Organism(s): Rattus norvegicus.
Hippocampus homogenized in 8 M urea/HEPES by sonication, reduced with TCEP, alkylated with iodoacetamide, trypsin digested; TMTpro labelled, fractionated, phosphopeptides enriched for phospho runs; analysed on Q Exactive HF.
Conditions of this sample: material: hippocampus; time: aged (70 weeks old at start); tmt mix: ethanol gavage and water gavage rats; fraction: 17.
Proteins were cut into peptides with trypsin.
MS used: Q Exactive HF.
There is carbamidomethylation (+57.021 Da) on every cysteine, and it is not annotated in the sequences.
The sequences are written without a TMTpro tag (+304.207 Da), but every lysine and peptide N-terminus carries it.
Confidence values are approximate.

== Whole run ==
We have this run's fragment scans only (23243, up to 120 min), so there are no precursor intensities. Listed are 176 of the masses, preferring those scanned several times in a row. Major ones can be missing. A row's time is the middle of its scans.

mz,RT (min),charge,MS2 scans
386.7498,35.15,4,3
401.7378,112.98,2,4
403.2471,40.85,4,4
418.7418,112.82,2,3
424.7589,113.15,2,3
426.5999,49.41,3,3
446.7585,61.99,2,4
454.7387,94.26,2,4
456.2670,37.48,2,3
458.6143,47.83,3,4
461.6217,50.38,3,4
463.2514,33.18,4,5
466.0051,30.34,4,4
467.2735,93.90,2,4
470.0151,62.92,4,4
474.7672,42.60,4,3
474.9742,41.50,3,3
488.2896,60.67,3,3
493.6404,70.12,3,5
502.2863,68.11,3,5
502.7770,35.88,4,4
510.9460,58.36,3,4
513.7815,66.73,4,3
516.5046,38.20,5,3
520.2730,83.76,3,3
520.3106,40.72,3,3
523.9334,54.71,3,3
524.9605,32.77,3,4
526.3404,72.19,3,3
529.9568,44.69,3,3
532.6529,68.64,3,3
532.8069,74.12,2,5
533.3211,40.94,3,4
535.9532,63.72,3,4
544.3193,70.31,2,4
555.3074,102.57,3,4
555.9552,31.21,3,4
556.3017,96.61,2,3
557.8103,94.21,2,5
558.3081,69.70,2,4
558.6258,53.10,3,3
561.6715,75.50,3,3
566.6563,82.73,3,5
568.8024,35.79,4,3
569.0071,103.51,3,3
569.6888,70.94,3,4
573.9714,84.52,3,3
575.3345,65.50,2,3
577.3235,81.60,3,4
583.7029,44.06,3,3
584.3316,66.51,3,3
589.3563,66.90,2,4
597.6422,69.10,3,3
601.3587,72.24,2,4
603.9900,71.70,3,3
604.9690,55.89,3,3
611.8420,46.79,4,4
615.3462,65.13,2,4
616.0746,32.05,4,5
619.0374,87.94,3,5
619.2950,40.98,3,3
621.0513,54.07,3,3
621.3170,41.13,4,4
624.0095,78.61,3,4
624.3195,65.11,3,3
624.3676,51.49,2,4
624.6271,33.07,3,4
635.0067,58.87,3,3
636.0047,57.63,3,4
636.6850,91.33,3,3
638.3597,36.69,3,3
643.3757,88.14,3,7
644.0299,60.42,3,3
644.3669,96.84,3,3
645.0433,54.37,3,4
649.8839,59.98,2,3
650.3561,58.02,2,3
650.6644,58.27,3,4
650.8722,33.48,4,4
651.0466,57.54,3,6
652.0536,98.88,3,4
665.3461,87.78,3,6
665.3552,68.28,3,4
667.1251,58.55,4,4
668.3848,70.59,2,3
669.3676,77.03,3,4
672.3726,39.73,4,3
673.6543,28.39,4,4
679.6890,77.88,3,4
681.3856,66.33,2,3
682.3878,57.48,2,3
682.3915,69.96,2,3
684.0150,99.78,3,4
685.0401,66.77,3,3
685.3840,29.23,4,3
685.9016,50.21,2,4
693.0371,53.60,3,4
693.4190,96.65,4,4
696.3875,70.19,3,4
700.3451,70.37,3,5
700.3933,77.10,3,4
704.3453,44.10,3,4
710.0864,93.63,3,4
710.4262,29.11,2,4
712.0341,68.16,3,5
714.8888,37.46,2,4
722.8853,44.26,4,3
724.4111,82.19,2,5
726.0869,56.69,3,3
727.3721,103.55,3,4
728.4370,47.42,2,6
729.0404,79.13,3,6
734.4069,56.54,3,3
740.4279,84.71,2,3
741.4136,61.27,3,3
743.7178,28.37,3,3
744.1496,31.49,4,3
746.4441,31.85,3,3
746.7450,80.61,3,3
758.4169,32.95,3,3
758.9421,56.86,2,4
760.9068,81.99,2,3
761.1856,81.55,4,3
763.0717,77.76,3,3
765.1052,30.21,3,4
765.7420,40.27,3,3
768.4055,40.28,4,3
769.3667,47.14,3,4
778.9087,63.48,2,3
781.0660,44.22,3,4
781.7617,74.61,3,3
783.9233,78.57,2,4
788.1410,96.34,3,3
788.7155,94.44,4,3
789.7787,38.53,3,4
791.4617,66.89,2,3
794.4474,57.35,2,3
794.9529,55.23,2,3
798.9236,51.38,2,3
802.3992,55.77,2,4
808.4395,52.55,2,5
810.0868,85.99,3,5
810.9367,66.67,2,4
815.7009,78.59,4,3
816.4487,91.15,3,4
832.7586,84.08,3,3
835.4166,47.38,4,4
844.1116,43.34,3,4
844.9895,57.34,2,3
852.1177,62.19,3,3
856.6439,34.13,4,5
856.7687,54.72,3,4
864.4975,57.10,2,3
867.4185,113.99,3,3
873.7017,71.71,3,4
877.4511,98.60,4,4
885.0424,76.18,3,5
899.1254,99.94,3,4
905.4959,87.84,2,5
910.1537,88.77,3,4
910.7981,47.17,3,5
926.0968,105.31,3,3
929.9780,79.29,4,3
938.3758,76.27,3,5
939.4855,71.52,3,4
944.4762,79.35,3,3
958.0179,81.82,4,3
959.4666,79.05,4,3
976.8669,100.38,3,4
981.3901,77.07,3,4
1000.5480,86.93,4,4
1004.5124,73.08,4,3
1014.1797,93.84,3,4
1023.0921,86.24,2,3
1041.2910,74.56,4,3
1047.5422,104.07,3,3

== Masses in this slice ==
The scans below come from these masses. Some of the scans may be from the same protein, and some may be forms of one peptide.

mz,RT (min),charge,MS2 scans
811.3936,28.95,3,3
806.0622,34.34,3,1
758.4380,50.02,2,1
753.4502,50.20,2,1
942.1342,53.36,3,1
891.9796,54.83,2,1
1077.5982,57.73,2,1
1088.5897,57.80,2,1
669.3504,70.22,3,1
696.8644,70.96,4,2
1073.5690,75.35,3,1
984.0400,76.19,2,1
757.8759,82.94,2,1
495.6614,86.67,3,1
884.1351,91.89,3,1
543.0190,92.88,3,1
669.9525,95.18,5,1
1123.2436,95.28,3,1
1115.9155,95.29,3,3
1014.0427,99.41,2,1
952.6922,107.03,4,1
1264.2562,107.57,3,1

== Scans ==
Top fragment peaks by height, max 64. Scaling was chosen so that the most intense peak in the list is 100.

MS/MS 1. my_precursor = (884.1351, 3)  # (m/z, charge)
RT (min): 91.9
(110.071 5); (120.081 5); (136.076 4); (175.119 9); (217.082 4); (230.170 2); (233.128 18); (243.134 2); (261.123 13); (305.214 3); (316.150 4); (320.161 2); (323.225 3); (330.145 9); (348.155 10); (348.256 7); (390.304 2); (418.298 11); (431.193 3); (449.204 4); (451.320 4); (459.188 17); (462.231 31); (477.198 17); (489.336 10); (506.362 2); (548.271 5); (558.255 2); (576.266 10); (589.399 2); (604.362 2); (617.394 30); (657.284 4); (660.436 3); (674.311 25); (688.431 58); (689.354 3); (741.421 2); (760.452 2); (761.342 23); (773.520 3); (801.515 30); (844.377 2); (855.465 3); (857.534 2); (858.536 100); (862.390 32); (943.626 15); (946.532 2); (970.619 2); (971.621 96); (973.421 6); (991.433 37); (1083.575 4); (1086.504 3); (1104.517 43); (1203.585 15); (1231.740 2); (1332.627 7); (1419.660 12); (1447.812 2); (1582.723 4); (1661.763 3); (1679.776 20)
Suggested sequence: LAQALGLPYSEVIETSPDGTER
Estimated confidence: 99%
From: leucine--tRNA ligase (Lars2, A0A8I5ZU78)
Peak identities:
mz,ion
175.119,y(1) +R
462.231,y(4) +GTE
674.311,y(6) +PD
761.342,y(7) +S
862.390,y(8) +T
991.433,y(9) +E
1104.517,y(10) +I
1203.585,y(11) +V
1332.627,y(12) +E
1419.660,y(13) +S
1582.723,y(14) +Y
1679.776,y(15) +P
418.298,b(1) +L
489.336,b(2) +A
617.394,b(3) +Q
688.431,b(4) +A
801.515,b(5) +L
858.536,b(6) +G
971.621,b(7) +L
1231.740,b(9) +PY
1447.812,b(11) +SE
657.284,y(6)-NH3
844.377,y(8)-H2O
973.421,y(9)-H2O
1086.504,y(10)-H2O
1661.763,y(15)-H2O
390.304,a(1)
589.399,a(3)
660.436,a(4)
773.520,a(5)
943.626,a(7)
217.082,int. SE
233.128,int. PY-CO
243.134,int. IE
261.123,int. PY
316.150,int. SEV
330.145,int. PYS-H2O
348.155,int. PYS
477.198,int. PYSE
576.266,int. PYSEV
689.354,int. PYSEVI
136.076,imm(Y)
305.214,cleaved tag

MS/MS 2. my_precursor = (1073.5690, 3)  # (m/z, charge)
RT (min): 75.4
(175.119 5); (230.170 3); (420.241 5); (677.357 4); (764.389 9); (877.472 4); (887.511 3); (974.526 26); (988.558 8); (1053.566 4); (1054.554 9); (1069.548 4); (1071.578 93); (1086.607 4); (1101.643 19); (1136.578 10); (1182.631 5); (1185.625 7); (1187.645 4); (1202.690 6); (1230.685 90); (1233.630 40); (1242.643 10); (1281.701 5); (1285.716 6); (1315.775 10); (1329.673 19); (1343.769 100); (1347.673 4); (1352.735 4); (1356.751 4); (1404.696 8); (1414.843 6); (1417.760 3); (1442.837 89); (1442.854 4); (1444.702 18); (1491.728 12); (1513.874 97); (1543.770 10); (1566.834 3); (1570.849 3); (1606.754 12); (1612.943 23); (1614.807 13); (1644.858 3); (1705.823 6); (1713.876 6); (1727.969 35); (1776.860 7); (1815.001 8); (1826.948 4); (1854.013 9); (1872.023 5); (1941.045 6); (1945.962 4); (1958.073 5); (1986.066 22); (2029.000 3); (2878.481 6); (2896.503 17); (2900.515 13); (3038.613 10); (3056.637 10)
Suggested sequence: no peptide assigned

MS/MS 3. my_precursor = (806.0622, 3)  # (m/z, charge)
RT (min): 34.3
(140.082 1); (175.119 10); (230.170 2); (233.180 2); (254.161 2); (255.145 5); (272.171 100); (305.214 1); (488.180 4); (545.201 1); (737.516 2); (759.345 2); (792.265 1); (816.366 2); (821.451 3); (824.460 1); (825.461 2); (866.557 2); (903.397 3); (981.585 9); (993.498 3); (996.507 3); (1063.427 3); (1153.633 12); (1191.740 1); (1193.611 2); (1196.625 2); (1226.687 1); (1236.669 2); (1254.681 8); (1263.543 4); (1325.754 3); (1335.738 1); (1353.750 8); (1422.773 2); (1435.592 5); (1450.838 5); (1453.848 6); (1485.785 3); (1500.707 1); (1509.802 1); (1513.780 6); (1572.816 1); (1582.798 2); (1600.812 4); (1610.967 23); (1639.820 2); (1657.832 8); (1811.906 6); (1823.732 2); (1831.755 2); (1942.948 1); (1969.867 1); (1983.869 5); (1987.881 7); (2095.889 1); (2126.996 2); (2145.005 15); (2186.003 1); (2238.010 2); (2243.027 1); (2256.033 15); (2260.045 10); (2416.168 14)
Suggested sequence: KEDGDTVCSGPGMSDPR
Estimated confidence: 99%
From: CLIP-associating protein 2 (Clasp2, Q99JD4)
Peak identities:
mz,ion
175.119,y(1) +R
272.171,y(2) +P
759.345,y(7)
816.366,y(8) +G
903.397,y(9) +S
1063.427,y(10) +C
1263.543,y(12) +TV
1435.592,y(14) +GD
737.516,b(1) +K
866.557,b(2) +E
981.585,b(3) +D
1153.633,b(5) +GD
1254.681,b(6) +T
1353.750,b(7) +V
1513.780,b(8) +C
1600.812,b(9) +S
1657.832,b(10) +G
1811.906,b(12) +PG
1942.948,b(13) +M
2145.005,b(15) +SD
254.161,y(2)-H2O
255.145,y(2)-NH3
1236.669,b(6)-H2O
1335.738,b(7)-H2O
1582.798,b(9)-H2O
1639.820,b(10)-H2O
2126.996,b(15)-H2O
1226.687,a(6)
1325.754,a(7)
1485.785,a(8)
1572.816,a(9)
2416.168,prec
488.180,int. PGMSD
305.214,cleaved tag

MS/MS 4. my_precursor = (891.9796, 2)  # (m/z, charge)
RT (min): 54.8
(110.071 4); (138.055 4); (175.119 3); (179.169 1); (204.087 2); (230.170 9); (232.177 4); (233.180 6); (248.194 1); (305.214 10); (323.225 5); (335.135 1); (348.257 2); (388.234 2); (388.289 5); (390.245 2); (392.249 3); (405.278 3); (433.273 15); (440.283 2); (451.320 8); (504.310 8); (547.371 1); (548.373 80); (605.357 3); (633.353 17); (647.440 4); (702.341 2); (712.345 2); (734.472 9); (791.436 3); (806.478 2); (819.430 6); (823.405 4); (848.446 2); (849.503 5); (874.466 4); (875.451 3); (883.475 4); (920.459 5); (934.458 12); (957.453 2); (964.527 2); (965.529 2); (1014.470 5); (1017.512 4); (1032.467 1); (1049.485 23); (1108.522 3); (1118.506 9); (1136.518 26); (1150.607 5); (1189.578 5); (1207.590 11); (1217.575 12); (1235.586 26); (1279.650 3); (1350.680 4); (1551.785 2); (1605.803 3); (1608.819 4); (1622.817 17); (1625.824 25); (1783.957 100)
Suggested sequence: QAEWDDSVPK
Estimated confidence: 99%
From: Phosphatidylethanolamine-binding protein 1 (Pebp1, P31044)
Peak identities:
mz,ion
451.320,y(1) +K
548.373,y(2) +P
647.440,y(3) +V
734.472,y(4) +S
849.503,y(5) +D
964.527,y(6) +D
1150.607,y(7) +W
1279.650,y(8) +E
1350.680,y(9) +A
433.273,b(1) +Q
504.310,b(2) +A
633.353,b(3) +E
819.430,b(4) +W
934.458,b(5) +D
1049.485,b(6) +D
1136.518,b(7) +S
1235.586,b(8) +V
1032.467,b(6)-NH3
1118.506,b(7)-H2O
1217.575,b(8)-H2O
405.278,a(1)
605.357,a(3)
791.436,a(4)
1108.522,a(7)
1207.590,a(8)
305.214,cleaved tag
965.529,y(6) 13C

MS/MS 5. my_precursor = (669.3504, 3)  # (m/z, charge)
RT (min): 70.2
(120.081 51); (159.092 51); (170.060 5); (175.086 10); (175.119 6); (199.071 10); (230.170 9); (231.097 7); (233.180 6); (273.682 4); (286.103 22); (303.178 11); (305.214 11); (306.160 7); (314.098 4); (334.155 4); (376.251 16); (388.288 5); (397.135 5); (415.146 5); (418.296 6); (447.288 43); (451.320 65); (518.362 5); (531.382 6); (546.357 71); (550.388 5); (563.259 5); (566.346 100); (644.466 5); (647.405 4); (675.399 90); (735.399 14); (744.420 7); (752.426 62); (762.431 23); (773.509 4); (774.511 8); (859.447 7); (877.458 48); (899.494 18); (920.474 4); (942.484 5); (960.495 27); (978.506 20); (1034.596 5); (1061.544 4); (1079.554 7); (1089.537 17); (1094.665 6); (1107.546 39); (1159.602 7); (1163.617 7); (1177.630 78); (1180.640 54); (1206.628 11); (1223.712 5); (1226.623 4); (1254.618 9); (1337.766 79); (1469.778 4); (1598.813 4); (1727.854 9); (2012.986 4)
Suggested sequence: AAVESDTEFWDK
Estimated confidence: 99%
From: PEX5-related protein (Pex5l, Q925N3)
Peak identities:
mz,ion
451.320,y(1) +K
566.346,y(2) +D
752.426,y(3) +W
899.494,y(4) +F
376.251,b(1) +A
447.288,b(2) +A
546.357,b(3) +V
675.399,b(4) +E
762.431,b(5) +S
877.458,b(6) +D
978.506,b(7) +T
1107.546,b(8) +E
1254.618,b(9) +F
735.399,y(3)-NH3
744.420,b(5)-H2O
859.447,b(6)-H2O
960.495,b(7)-H2O
1089.537,b(8)-H2O
518.362,a(3)
647.405,a(4)
1079.554,a(8)
1226.623,a(9)
231.097,int. TE
306.160,int. FW-CO
334.155,int. FW
120.081,imm(F)
159.092,imm(W)
305.214,cleaved tag

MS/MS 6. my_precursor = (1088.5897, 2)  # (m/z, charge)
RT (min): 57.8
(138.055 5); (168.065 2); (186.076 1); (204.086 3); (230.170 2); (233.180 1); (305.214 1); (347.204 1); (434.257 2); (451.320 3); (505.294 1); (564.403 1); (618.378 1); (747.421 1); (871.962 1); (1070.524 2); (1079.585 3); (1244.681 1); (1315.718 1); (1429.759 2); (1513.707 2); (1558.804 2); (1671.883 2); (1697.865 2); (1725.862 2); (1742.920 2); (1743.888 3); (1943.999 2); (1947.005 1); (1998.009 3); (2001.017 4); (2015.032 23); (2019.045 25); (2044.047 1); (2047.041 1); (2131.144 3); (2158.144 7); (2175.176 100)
Suggested sequence: EALENANTNTEVLK with a sodium ion in place of a proton (+21.982 Da); the site is not settled
Estimated confidence: 40%
From: Charged multivesicular body protein 4B (Chmp4b, A0A8I5ZP83), if the peptide is right
Peak identities:
mz,ion
451.320,y(1) +K
564.403,y(2) +L
1244.681,y(8)
1315.718,y(9) +A
1429.759,y(10) +N
1558.804,y(11) +E
1671.883,y(12) +L
1742.920,y(13) +A
871.962,y(13)++
434.257,b(1) +E
505.294,b(2) +A
618.378,b(3) +L
747.421,b(4) +E
1513.707,b(11)
1725.862,b(13) +VL
1697.865,a(13)
1079.585,prec-H2O++
305.214,cleaved tag

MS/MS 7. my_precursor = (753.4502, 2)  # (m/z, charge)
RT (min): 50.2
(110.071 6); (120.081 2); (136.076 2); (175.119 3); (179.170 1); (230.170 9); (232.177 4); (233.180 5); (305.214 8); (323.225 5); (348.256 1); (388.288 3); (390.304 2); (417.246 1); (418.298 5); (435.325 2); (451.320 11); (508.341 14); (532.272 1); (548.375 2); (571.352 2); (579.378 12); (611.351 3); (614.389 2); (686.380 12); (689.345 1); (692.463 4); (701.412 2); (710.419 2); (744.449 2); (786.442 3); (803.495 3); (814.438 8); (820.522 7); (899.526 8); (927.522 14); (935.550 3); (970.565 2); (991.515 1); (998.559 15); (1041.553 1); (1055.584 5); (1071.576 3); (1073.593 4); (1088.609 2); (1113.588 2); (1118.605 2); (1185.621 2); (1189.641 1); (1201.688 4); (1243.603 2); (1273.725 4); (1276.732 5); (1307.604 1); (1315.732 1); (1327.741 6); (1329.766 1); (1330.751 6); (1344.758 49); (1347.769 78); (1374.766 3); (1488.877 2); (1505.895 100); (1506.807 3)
Suggested sequence: LH(ox)DQLAGK
Estimated confidence: 90%
From: Phosphatidylethanolamine-binding protein 1 (Pebp1, P31044)
Peak identities:
mz,ion
451.320,y(1) +K
508.341,y(2) +G
579.378,y(3) +A
692.463,y(4) +L
820.522,y(5) +Q
935.550,y(6) +D
1088.609,y(7) +H(ox)
418.298,b(1) +L
571.352,b(2) +H(ox)
686.380,b(3) +D
814.438,b(4) +Q
927.522,b(5) +L
998.559,b(6) +A
1055.584,b(7) +G
803.495,y(5)-NH3
1071.576,y(7)-NH3
390.304,a(1)
786.442,a(4)
899.526,a(5)
970.565,a(6)
744.449,prec-H2O++
1505.895,prec
110.071,imm(H)
305.214,cleaved tag

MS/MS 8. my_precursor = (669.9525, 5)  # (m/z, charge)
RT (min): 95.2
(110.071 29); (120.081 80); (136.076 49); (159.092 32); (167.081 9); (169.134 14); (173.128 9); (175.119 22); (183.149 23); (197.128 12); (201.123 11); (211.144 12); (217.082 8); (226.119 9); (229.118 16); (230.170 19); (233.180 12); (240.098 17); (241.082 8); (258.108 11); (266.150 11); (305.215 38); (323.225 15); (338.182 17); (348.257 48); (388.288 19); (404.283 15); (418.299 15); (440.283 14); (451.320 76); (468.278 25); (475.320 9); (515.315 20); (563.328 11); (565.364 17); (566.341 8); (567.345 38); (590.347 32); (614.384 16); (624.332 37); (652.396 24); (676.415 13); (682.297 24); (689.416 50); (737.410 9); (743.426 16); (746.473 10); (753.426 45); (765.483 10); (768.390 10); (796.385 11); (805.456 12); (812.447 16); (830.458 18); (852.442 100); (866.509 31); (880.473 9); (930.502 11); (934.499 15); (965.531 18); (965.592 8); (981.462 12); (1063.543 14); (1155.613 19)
Suggested sequence: YVWLVYEQEQPLNCDEPILSNK
Estimated confidence: 90%
From: Phosphatidylethanolamine-binding protein 1 (Pebp1, P31044)
Peak identities:
mz,ion
451.320,y(1) +K
565.364,y(2) +N
652.396,y(3) +S
765.483,y(4) +L
468.278,b(1) +Y
567.345,b(2) +V
753.426,b(3) +W
866.509,b(4) +L
440.283,a(1)
136.076,imm(Y)
159.092,imm(W)
305.215,cleaved tag

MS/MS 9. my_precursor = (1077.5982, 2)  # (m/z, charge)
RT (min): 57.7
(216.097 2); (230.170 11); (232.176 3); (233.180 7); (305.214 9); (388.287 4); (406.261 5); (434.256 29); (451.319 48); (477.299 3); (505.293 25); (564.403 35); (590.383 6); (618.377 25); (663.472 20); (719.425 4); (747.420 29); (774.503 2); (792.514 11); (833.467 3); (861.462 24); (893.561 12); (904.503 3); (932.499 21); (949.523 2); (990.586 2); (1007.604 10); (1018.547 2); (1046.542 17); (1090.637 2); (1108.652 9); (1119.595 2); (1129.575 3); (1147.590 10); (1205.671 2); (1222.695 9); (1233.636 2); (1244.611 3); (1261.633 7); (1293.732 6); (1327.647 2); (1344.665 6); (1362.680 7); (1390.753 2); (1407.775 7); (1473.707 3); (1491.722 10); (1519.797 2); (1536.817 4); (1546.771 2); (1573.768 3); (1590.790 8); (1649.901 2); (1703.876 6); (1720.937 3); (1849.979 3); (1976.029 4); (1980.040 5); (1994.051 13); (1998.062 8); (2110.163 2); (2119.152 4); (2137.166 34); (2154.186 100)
Suggested sequence: EALENANTNTEVLK
Estimated confidence: 99%
From: Charged multivesicular body protein 4B (Chmp4b, A0A8I5ZP83)
Peak identities:
mz,ion
451.319,y(1) +K
564.403,y(2) +L
663.472,y(3) +V
792.514,y(4) +E
893.561,y(5) +T
1007.604,y(6) +N
1108.652,y(7) +T
1222.695,y(8) +N
1293.732,y(9) +A
1407.775,y(10) +N
1536.817,y(11) +E
1649.901,y(12) +L
1720.937,y(13) +A
434.256,b(1) +E
505.293,b(2) +A
618.377,b(3) +L
747.420,b(4) +E
861.462,b(5) +N
932.499,b(6) +A
1046.542,b(7) +N
1147.590,b(8) +T
1261.633,b(9) +N
1362.680,b(10) +T
1491.722,b(11) +E
1590.790,b(12) +V
1703.876,b(13) +L
774.503,y(4)-H2O
990.586,y(6)-NH3
1090.637,y(7)-H2O
1205.671,y(8)-NH3
1390.753,y(10)-NH3
1519.797,y(11)-NH3
1129.575,b(8)-H2O
1244.611,b(9)-NH3
1344.665,b(10)-H2O
1473.707,b(11)-H2O
1573.768,b(12)-NH3
406.261,a(1)
477.299,a(2)
590.383,a(3)
719.425,a(4)
833.467,a(5)
904.503,a(6)
1018.547,a(7)
1119.595,a(8)
1233.636,a(9)
2154.186,prec
216.097,int. NT
305.214,cleaved tag

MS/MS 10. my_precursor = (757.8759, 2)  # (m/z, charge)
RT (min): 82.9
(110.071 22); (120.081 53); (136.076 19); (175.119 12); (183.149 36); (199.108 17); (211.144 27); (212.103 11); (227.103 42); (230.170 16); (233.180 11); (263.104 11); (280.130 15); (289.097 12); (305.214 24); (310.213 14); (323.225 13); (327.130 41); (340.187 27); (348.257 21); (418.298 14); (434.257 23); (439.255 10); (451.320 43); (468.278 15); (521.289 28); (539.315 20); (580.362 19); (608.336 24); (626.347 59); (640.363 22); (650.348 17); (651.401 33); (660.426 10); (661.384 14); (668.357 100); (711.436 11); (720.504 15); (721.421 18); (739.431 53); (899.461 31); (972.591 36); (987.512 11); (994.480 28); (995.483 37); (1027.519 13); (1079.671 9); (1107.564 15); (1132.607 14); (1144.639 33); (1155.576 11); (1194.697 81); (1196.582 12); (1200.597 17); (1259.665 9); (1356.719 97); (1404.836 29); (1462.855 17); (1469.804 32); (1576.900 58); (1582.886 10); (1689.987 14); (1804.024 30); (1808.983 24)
Suggested sequence: ESFPNDLQFN
Estimated confidence: 99%
From: CLIP-associating protein 2 (Clasp2, Q99JD4)
Peak identities:
mz,ion
280.130,y(2) +FN
434.257,b(1) +E
521.289,b(2) +S
668.357,b(3) +F
994.480,b(6) +PND
1107.564,b(7) +L
263.104,y(2)-NH3
650.348,b(3)-H2O
640.363,a(3)
120.081,imm(F)
305.214,cleaved tag

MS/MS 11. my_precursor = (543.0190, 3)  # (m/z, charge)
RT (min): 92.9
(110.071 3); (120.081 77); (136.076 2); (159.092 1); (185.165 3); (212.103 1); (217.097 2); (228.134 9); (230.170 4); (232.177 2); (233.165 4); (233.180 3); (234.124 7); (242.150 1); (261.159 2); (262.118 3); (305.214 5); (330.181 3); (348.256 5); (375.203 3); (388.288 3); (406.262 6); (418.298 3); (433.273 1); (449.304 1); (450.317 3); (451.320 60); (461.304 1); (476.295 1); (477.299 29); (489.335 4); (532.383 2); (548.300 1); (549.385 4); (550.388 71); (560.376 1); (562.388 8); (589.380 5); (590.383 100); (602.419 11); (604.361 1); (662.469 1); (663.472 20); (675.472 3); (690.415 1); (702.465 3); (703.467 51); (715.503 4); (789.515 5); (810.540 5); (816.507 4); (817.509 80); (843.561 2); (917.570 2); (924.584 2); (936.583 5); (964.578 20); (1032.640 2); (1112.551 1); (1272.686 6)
Suggested sequence: TALINFLVK
Estimated confidence: 99%
From: leucine--tRNA ligase (Lars2, A0A8I5ZU78)
Peak identities:
mz,ion
451.320,y(1) +K
550.388,y(2) +V
663.472,y(3) +L
810.540,y(4) +F
924.584,y(5) +N
406.262,b(1) +T
477.299,b(2) +A
590.383,b(3) +L
703.467,b(4) +I
817.509,b(5) +N
964.578,b(6) +F
449.304,a(2)
562.388,a(3)
675.472,a(4)
789.515,a(5)
936.583,a(6)
228.134,int. IN
233.165,int. FL-CO
234.124,int. NF-CO
261.159,int. FL
262.118,int. NF
375.203,int. INF
120.081,imm(F)
305.214,cleaved tag

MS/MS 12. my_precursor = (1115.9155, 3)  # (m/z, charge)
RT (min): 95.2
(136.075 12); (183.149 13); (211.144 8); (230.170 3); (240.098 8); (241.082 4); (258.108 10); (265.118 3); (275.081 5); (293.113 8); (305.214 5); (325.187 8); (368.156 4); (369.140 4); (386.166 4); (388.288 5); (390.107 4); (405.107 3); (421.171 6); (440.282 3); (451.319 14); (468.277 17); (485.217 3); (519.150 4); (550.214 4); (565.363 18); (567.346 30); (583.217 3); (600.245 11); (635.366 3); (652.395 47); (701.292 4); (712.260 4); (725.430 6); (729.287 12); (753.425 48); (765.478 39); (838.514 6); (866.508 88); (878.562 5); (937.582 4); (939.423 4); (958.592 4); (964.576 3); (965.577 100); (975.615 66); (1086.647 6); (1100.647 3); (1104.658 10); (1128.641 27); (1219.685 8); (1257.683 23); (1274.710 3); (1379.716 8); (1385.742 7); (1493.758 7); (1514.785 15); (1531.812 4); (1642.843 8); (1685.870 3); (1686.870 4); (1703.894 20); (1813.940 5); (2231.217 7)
Same neutral mass as scan 8, at another charge and at about the same time. The peaks in common include scan 8's b(1), b(2), b(3), b(4), y(1), y(2), y(3) and y(4).
Suggested sequence: YVWLVYEQEQPLNCDEPILSNK
Estimated confidence: 99%
From: Phosphatidylethanolamine-binding protein 1 (Pebp1, P31044)
Peak identities:
mz,ion
451.319,y(1) +K
565.363,y(2) +N
652.395,y(3) +S
765.478,y(4) +L
878.562,y(5) +I
975.615,y(6) +P
1104.658,y(7) +E
1219.685,y(8) +D
1379.716,y(9) +C
1493.758,y(10) +N
1703.894,y(12) +PL
468.277,b(1) +Y
567.346,b(2) +V
753.425,b(3) +W
866.508,b(4) +L
965.577,b(5) +V
1128.641,b(6) +Y
1257.683,b(7) +E
1385.742,b(8) +Q
1514.785,b(9) +E
1642.843,b(10) +Q
635.366,y(3)-NH3
958.592,y(6)-NH3
1086.647,y(7)-H2O
1685.870,y(12)-H2O
1686.870,y(12)-NH3
1813.940,y(13)-H2O
440.282,a(1)
725.430,a(3)
838.514,a(4)
937.582,a(5)
1100.647,a(6)
183.149,int. PL-CO
211.144,int. PL
240.098,int. EQ-H2O
258.108,int. EQ
265.118,int. YE-CO
275.081,int. NC
293.113,int. YE
325.187,int. PLN
368.156,int. QEQ-H2O
386.166,int. QEQ
390.107,int. NCD
405.107,int. CDE
421.171,int. YEQ
485.217,int. PLNC
519.150,int. NCDE
550.214,int. YEQE
600.245,int. PLNCD
729.287,int. PLNCDE
136.075,imm(Y)
305.214,cleaved tag

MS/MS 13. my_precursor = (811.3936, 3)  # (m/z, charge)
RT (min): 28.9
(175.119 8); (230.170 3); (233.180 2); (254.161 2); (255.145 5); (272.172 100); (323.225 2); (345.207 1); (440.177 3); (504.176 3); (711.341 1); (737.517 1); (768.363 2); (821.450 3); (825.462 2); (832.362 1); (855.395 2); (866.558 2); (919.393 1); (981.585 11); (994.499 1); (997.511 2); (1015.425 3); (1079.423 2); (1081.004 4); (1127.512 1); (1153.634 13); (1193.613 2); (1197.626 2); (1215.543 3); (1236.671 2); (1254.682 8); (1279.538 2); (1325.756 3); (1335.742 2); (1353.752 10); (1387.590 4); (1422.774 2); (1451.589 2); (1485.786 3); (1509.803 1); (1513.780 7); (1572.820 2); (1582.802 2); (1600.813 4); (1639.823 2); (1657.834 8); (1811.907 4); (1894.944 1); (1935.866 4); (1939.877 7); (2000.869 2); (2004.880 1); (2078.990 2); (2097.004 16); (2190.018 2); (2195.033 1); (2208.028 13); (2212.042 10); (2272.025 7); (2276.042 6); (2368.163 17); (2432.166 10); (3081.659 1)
Relative to scan 3, the neutral mass is about 15.99 Da heavier. The peaks in common include scan 3's b(6), b(7), b(8), b(9), b(10), b(12), y(1) and y(2). Shifted by that mass: scan 3's y(8) to 832.362, y(9) to 919.393, y(10) to 1079.423, y(12) to 1279.538, y(14) to 1451.589.
Suggested sequence: KEDGDTVCSGPGM(ox)SDPR
Estimated confidence: 99%
From: CLIP-associating protein 2 (Clasp2, Q99JD4)
Peak identities:
mz,ion
175.119,y(1) +R
272.172,y(2) +P
832.362,y(8)
919.393,y(9) +S
1079.423,y(10) +C
1279.538,y(12) +TV
1451.589,y(14) +GD
737.517,b(1) +K
866.558,b(2) +E
981.585,b(3) +D
1153.634,b(5) +GD
1254.682,b(6) +T
1353.752,b(7) +V
1513.780,b(8) +C
1600.813,b(9) +S
1657.834,b(10) +G
1811.907,b(12) +PG
1081.004,b(15)++ +M(ox)SD
254.161,y(2)-H2O
255.145,y(2)-NH3
711.341,y(7)-CH4SO
768.363,y(8)-CH4SO
855.395,y(9)-CH4SO
1015.425,y(10)-CH4SO
1215.543,y(12)-CH4SO
1387.590,y(14)-CH4SO
1236.671,b(6)-H2O
1335.742,b(7)-H2O
1582.802,b(9)-H2O
1639.823,b(10)-H2O
1894.944,b(13)-CH4SO
2097.004,b(15)-CH4SO
1325.756,a(7)
1485.786,a(8)
1572.820,a(9)
2432.166,prec
504.176,int. PGM(ox)SD

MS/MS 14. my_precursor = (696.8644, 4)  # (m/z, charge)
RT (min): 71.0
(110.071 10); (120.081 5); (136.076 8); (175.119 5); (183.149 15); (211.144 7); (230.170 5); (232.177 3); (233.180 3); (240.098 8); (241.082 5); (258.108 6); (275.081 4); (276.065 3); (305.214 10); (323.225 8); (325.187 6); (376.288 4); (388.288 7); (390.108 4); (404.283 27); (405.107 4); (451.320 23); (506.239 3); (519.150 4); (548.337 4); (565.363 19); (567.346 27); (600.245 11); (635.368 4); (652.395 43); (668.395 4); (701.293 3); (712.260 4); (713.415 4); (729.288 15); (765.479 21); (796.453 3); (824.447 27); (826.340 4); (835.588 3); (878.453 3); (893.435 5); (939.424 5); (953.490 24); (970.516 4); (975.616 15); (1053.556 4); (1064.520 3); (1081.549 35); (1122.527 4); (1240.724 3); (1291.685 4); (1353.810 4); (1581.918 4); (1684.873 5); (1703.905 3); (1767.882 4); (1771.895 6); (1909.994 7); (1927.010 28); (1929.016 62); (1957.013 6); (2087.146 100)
Relative to scan 12, this peptide measures about 561.30 Da lighter. Recurring here: that scan's y(1), y(2), y(3), y(4), y(6) and y(12). Moved by the same mass: scan 12's b(5) to 404.283 (b(1) here), b(6) to 567.346 (b(2) here), b(8) to 824.447 (b(4) here), b(9) to 953.490 (b(5) here), b(10) to 1081.549 (b(6) here).
Suggested sequence: VYEQEQPLNCDEPILSNK
Estimated confidence: 99%
From: Phosphatidylethanolamine-binding protein 1 (Pebp1, P31044)
Peak identities:
mz,ion
451.320,y(1) +K
565.363,y(2) +N
652.395,y(3) +S
765.479,y(4) +L
975.616,y(6) +PI
1703.905,y(12)
404.283,b(1) +V
567.346,b(2) +Y
824.447,b(4) +EQ
953.490,b(5) +E
1081.549,b(6) +Q
1291.685,b(8) +PL
548.337,y(2)-NH3
635.368,y(3)-NH3
1064.520,b(6)-NH3
376.288,a(1)
668.395,a(3)
796.453,a(4)
1053.556,a(6)
183.149,int. PL-CO
211.144,int. PL
240.098,int. EQ-H2O
258.108,int. EQ
275.081,int. NC
276.065,int. CD
325.187,int. PLN
390.108,int. NCD
405.107,int. CDE
519.150,int. NCDE
600.245,int. PLNCD
729.288,int. PLNCDE
136.076,imm(Y)
305.214,cleaved tag

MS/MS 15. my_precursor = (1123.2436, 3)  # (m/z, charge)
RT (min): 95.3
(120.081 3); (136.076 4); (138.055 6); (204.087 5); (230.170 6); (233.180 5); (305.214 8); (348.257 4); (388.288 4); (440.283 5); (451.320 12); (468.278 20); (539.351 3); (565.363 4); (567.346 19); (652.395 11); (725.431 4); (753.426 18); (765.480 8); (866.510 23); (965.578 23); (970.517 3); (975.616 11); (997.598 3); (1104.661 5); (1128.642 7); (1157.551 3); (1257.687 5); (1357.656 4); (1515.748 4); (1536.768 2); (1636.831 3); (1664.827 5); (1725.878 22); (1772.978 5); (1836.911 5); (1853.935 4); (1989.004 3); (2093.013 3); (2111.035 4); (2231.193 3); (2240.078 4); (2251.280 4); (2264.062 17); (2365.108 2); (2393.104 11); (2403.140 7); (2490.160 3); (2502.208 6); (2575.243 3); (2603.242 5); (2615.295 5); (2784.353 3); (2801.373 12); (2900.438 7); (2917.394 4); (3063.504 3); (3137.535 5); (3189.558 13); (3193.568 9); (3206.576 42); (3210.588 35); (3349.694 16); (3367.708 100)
Against scan 8, the neutral mass is about 21.98 Da heavier. The peaks in common include scan 8's b(1), b(2), b(3), b(4), y(1), y(2), y(3) and y(4).
Suggested sequence: YVWLVYEQEQPLNCDEPILSNK with a sodium ion in place of a proton (+21.982 Da); the site is not settled
Estimated confidence: 90%
From: Phosphatidylethanolamine-binding protein 1 (Pebp1, P31044)
Peak identities:
mz,ion
451.320,y(1) +K
565.363,y(2) +N
652.395,y(3) +S
765.480,y(4) +L
975.616,y(6) +PI
1104.661,y(7) +E
1515.748,y(10) +NCD(na)
1725.878,y(12) +PL
1853.935,y(13) +Q
2111.035,y(15) +QE
2240.078,y(16) +E
2403.140,y(17) +Y
2502.208,y(18) +V
2615.295,y(19) +L
2801.373,y(20) +W
2900.438,y(21) +V
468.278,b(1) +Y
567.346,b(2) +V
753.426,b(3) +W
866.510,b(4) +L
965.578,b(5) +V
1128.642,b(6) +Y
1257.687,b(7) +E
2264.062,b(15)
2393.104,b(16) +E
2490.160,b(17) +P
2603.242,b(18) +I
2917.394,b(21) +LSN
1836.911,y(13)-NH3
2093.013,y(15)-H2O
2784.353,y(20)-NH3
440.283,a(1)
539.351,a(2)
725.431,a(3)
2365.108,a(16)
2575.243,a(18)
3367.708,prec
136.076,imm(Y)
305.214,cleaved tag

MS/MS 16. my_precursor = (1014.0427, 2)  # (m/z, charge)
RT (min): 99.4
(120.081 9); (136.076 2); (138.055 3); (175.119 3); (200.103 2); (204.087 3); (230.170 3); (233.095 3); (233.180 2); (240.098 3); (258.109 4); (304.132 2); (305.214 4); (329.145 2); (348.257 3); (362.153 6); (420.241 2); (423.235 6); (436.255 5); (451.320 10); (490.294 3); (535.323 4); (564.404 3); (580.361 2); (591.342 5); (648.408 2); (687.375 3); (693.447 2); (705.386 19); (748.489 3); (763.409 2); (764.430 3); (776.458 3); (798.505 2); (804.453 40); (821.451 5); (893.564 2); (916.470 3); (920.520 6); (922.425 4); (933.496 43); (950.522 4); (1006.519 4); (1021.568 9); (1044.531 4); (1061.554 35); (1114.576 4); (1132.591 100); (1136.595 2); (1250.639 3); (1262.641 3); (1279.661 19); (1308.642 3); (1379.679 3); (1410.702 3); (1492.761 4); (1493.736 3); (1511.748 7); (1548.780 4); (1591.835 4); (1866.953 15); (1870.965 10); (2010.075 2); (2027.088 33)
Suggested sequence: MVIENDLSGLIDFTR
Estimated confidence: 90%
From: Disabled homolog 2-interacting protein (Dab2ip, Q6P730)
Peak identities:
mz,ion
175.119,y(1) +R
423.235,y(3) +FT
764.430,y(6) +LID
821.451,y(7) +G
1021.568,y(9) +LS
1136.595,y(10) +D
1250.639,y(11) +N
1379.679,y(12) +E
1492.761,y(13) +I
1591.835,y(14) +V
436.255,b(1) +M
535.323,b(2) +V
648.408,b(3) +I
1006.519,b(6) +END
2027.088,prec
120.081,imm(F)
305.214,cleaved tag

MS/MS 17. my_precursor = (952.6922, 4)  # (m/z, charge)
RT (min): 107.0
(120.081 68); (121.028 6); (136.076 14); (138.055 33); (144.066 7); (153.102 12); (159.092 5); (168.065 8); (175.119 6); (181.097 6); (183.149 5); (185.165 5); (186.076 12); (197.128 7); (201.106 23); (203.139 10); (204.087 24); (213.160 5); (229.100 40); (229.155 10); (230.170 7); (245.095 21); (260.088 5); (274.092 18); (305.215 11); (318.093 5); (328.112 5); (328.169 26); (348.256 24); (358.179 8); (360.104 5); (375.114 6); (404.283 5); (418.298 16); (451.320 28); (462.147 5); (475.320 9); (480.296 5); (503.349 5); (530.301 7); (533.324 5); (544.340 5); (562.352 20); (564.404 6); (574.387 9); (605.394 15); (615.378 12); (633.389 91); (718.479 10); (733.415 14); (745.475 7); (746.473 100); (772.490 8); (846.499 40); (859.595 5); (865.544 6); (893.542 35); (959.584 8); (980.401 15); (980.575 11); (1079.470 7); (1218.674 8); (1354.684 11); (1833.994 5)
Suggested sequence: LGSAIFSSGDDLGEDDEDAPM(ox)ITGFSDDVPMVIA with an M+1 precursor
Estimated confidence: 70%
Close rivals: LGSAIFSSGDDLGEDDEDAP(ox)MITGFSDDVPMVIA with an M+1 precursor (prob. 15%)
The fragments leave the site open.
From: Sortilin-related receptor (Sorl1, P0DSP1)
Peak identities under the best match:
mz,ion
203.139,y(2) +IA
530.301,y(5) +PMV
418.298,b(1) +L
475.320,b(2) +G
562.352,b(3) +S
633.389,b(4) +A
746.473,b(5) +I
893.542,b(6) +F
980.575,b(7) +S
1354.684,b(11)
544.340,b(3)-H2O
615.378,b(4)-H2O
605.394,a(4)
718.479,a(5)
865.544,a(6)
185.165,int. VI-CO
197.128,int. VP
201.106,int. PM-CO
213.160,int. VI
229.100,int. PM
245.095,int. PM(ox)
260.088,int. SGD
318.093,int. SDD
328.169,int. VPM
358.179,int. PM(ox)I
360.104,int. EDD
375.114,int. SGDD
120.081,imm(F)
305.215,cleaved tag

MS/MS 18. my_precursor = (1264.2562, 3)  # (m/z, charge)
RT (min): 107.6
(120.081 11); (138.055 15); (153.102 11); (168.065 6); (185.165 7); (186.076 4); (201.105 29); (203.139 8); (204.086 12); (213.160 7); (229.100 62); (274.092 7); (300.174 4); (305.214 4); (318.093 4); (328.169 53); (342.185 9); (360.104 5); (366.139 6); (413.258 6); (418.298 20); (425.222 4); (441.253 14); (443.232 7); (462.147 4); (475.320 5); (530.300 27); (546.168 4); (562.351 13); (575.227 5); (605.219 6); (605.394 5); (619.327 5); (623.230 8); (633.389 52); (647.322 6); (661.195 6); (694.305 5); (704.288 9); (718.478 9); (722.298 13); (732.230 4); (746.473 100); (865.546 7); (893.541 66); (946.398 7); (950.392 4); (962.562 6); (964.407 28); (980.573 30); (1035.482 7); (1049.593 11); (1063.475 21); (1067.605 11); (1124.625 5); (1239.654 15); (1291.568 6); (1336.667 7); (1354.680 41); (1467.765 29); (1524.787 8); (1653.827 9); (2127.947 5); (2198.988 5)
Suggested sequence: LGSAIFSSGDDLGEDDEDAPMITGFSDDVPMVIA
Estimated confidence: 99%
From: Sortilin-related receptor (Sorl1, P0DSP1)
Peak identities:
mz,ion
203.139,y(2) +IA
530.300,y(5) +PMV
418.298,b(1) +L
475.320,b(2) +G
562.351,b(3) +S
633.389,b(4) +A
746.473,b(5) +I
893.541,b(6) +F
980.573,b(7) +S
1067.605,b(8) +S
1124.625,b(9) +G
1239.654,b(10) +D
1354.680,b(11) +D
1467.765,b(12) +L
1524.787,b(13) +G
1653.827,b(14) +E
2127.947,b(18)
2198.988,b(19) +A
962.562,b(7)-H2O
1049.593,b(8)-H2O
1336.667,b(11)-H2O
605.394,a(4)
718.478,a(5)
865.546,a(6)
185.165,int. VI-CO
201.105,int. PM-CO
213.160,int. VI
229.100,int. PM
318.093,int. SDD
328.169,int. VPM
342.185,int. PMI
360.104,int. EDD
441.253,int. PMVI
443.232,int. PMIT
647.322,int. PMITGF
120.081,imm(F)
305.214,cleaved tag

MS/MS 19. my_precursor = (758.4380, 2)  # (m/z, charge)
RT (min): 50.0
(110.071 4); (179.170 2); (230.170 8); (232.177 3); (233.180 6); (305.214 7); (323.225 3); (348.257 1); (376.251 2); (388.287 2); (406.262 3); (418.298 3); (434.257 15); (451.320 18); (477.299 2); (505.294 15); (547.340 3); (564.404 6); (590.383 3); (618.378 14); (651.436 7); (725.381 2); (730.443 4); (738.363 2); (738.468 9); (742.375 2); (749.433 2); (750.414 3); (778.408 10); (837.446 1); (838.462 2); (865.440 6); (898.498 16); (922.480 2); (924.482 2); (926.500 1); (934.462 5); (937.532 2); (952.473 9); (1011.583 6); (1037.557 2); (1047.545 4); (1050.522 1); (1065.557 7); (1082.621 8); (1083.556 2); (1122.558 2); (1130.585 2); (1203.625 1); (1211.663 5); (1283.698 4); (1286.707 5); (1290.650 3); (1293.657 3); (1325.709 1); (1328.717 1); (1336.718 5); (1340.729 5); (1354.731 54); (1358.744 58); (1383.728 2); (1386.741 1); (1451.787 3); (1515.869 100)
Suggested sequence: EAICSSLK
Estimated confidence: 99%
From: Vacuolar protein sorting-associated protein 18 homolog (Vps18, F7F0E9)
Peak identities:
mz,ion
451.320,y(1) +K
564.404,y(2) +L
651.436,y(3) +S
738.468,y(4) +S
898.498,y(5) +C
1011.583,y(6) +I
1082.621,y(7) +A
434.257,b(1) +E
505.294,b(2) +A
618.378,b(3) +I
778.408,b(4) +C
865.440,b(5) +S
952.473,b(6) +S
1065.557,b(7) +L
934.462,b(6)-H2O
1047.545,b(7)-H2O
406.262,a(1)
477.299,a(2)
590.383,a(3)
750.414,a(4)
837.446,a(5)
924.482,a(6)
1037.557,a(7)
749.433,prec-H2O++
1515.869,prec
305.214,cleaved tag

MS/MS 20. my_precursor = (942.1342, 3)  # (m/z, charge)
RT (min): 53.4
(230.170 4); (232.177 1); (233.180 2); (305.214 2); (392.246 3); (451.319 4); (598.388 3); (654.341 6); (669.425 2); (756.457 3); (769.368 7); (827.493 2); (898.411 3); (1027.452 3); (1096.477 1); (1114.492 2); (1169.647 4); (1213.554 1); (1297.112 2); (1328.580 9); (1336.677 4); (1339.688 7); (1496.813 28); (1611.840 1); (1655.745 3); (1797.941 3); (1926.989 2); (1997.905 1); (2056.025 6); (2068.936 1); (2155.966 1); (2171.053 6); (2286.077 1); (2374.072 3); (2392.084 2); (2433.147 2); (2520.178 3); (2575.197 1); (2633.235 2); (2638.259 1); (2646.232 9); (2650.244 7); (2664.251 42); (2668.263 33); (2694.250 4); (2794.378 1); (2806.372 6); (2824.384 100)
Suggested sequence: SFDDEESVDGNRPSSAASAFK
Estimated confidence: 99%
From: CLIP-associating protein 2 (Clasp2, Q99JD4)
Peak identities:
mz,ion
451.319,y(1) +K
598.388,y(2) +F
669.425,y(3) +A
756.457,y(4) +S
827.493,y(5) +A
1169.647,y(9)
1496.813,y(12) +GNR
1611.840,y(13) +D
1797.941,y(15) +SV
1926.989,y(16) +E
2056.025,y(17) +E
2171.053,y(18) +D
2286.077,y(19) +D
2433.147,y(20) +F
392.246,b(1) +S
654.341,b(3) +FD
769.368,b(4) +D
898.411,b(5) +E
1027.452,b(6) +E
1114.492,b(7) +S
1213.554,b(8) +V
1328.580,b(9) +D
1655.745,b(12) +GNR
1997.905,b(16)
2068.936,b(17) +A
2155.966,b(18) +S
2374.072,b(20) +AF
1096.477,b(7)-H2O
2824.384,prec
305.214,cleaved tag

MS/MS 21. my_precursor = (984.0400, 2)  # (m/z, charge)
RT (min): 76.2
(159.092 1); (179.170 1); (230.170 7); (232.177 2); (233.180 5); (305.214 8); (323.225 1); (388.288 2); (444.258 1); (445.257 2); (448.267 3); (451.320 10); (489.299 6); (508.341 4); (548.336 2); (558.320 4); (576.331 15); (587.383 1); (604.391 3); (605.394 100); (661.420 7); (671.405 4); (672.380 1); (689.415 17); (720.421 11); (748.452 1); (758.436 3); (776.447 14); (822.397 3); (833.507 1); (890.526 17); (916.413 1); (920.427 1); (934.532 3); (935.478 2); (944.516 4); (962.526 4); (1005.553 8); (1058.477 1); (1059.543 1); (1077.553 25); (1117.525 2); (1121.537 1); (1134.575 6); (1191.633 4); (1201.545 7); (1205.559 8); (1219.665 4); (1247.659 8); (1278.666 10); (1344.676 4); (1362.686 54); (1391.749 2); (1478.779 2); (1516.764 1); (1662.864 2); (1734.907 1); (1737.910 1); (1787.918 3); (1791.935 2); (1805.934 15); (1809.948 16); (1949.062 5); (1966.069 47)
Suggested sequence: PSSISWDGLDPGK
Estimated confidence: 99%
From: Phosphatidylethanolamine-binding protein 1 (Pebp1, P31044)
Peak identities:
mz,ion
451.320,y(1) +K
508.341,y(2) +G
605.394,y(3) +P
720.421,y(4) +D
833.507,y(5) +L
890.526,y(6) +G
1005.553,y(7) +D
1191.633,y(8) +W
1278.666,y(9) +S
1391.749,y(10) +I
1478.779,y(11) +S
489.299,b(2) +PS
576.331,b(3) +S
689.415,b(4) +I
776.447,b(5) +S
962.526,b(6) +W
1077.553,b(7) +D
1134.575,b(8) +G
1247.659,b(9) +L
1362.686,b(10) +D
1516.764,b(12) +PG
587.383,y(3)-H2O
558.320,b(3)-H2O
671.405,b(4)-H2O
758.436,b(5)-H2O
944.516,b(6)-H2O
1059.543,b(7)-H2O
1344.676,b(10)-H2O
548.336,a(3)
661.420,a(4)
748.452,a(5)
934.532,a(6)
1219.665,a(9)
159.092,imm(W)
305.214,cleaved tag

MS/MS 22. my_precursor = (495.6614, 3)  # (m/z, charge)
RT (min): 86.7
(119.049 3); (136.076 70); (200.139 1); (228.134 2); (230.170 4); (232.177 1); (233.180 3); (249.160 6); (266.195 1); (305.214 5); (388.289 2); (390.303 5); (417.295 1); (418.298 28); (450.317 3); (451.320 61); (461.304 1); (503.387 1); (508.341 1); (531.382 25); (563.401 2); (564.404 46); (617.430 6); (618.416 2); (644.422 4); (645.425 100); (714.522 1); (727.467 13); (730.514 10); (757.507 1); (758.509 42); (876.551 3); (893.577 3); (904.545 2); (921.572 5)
Suggested sequence: LLNLYIK
Estimated confidence: 99%
From: CLIP-associating protein 2 (Clasp2, Q99JD4)
Peak identities:
mz,ion
451.320,y(1) +K
564.404,y(2) +I
727.467,y(3) +Y
418.298,b(1) +L
531.382,b(2) +L
645.425,b(3) +N
758.509,b(4) +L
921.572,b(5) +Y
904.545,b(5)-NH3
390.303,a(1)
503.387,a(2)
617.430,a(3)
730.514,a(4)
893.577,a(5)
200.139,int. LN-CO
228.134,int. LN
136.076,imm(Y)
305.214,cleaved tag

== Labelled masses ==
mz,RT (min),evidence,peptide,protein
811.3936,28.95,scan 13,KEDGDTVCSGPGM(ox)SDPR,Clasp2
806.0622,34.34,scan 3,KEDGDTVCSGPGMSDPR,Clasp2
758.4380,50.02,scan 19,EAICSSLK,Vps18
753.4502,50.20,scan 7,LH(ox)DQLAGK,Pebp1
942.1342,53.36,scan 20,SFDDEESVDGNRPSSAASAFK,Clasp2
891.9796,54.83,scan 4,QAEWDDSVPK,Pebp1
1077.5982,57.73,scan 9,EALENANTNTEVLK,Chmp4b
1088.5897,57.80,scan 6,"EALENANTNTEVLK, carrying a sodium ion in place of a proton (+21.982 Da) at an undetermined site (only a guess)","Chmp4b, if the peptide is right"
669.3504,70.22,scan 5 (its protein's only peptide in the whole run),AAVESDTEFWDK,Pex5l (rests on one peptide)
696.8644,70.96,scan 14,VYEQEQPLNCDEPILSNK,Pebp1
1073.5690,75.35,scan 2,no label,-
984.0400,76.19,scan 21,PSSISWDGLDPGK,Pebp1
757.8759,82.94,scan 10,ESFPNDLQFN,Clasp2
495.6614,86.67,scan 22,LLNLYIK,Clasp2
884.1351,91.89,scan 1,LAQALGLPYSEVIETSPDGTER,Lars2
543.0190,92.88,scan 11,TALINFLVK,Lars2
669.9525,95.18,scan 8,YVWLVYEQEQPLNCDEPILSNK,Pebp1
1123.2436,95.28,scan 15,"YVWLVYEQEQPLNCDEPILSNK, carrying a sodium ion in place of a proton (+21.982 Da) at an undetermined site",Pebp1
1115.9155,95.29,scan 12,YVWLVYEQEQPLNCDEPILSNK,Pebp1
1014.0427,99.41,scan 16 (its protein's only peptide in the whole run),MVIENDLSGLIDFTR,Dab2ip (rests on one peptide)
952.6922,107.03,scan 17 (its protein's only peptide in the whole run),LGSAIFSSGDDLGEDDEDAPM(ox)ITGFSDDVPMVIA with an M+1 precursor (site uncertain),Sorl1 (rests on one peptide)
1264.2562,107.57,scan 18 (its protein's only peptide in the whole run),LGSAIFSSGDDLGEDDEDAPMITGFSDDVPMVIA,Sorl1 (rests on one peptide)

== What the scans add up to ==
- Scans 1 and 11: 2 peptides of leucine--tRNA ligase (Lars2, A0A8I5ZU78). These scans cover residues 385-406 and 893-901 of its 902 residues.
- Scans 3, 10, 13, 20 and 22: 4 peptides of CLIP-associating protein 2 (Clasp2, Q99JD4). These scans cover residues 14-34, 758-767, 961-977 and 1261-1267 of its 1286 residues.
- Scans 4, 7, 8, 12, 14, 15 and 21: 5 peptides of Phosphatidylethanolamine-binding protein 1 (Pebp1, P31044). These scans cover residues 50-62, 120-141 and 170-187 of its 187 residues.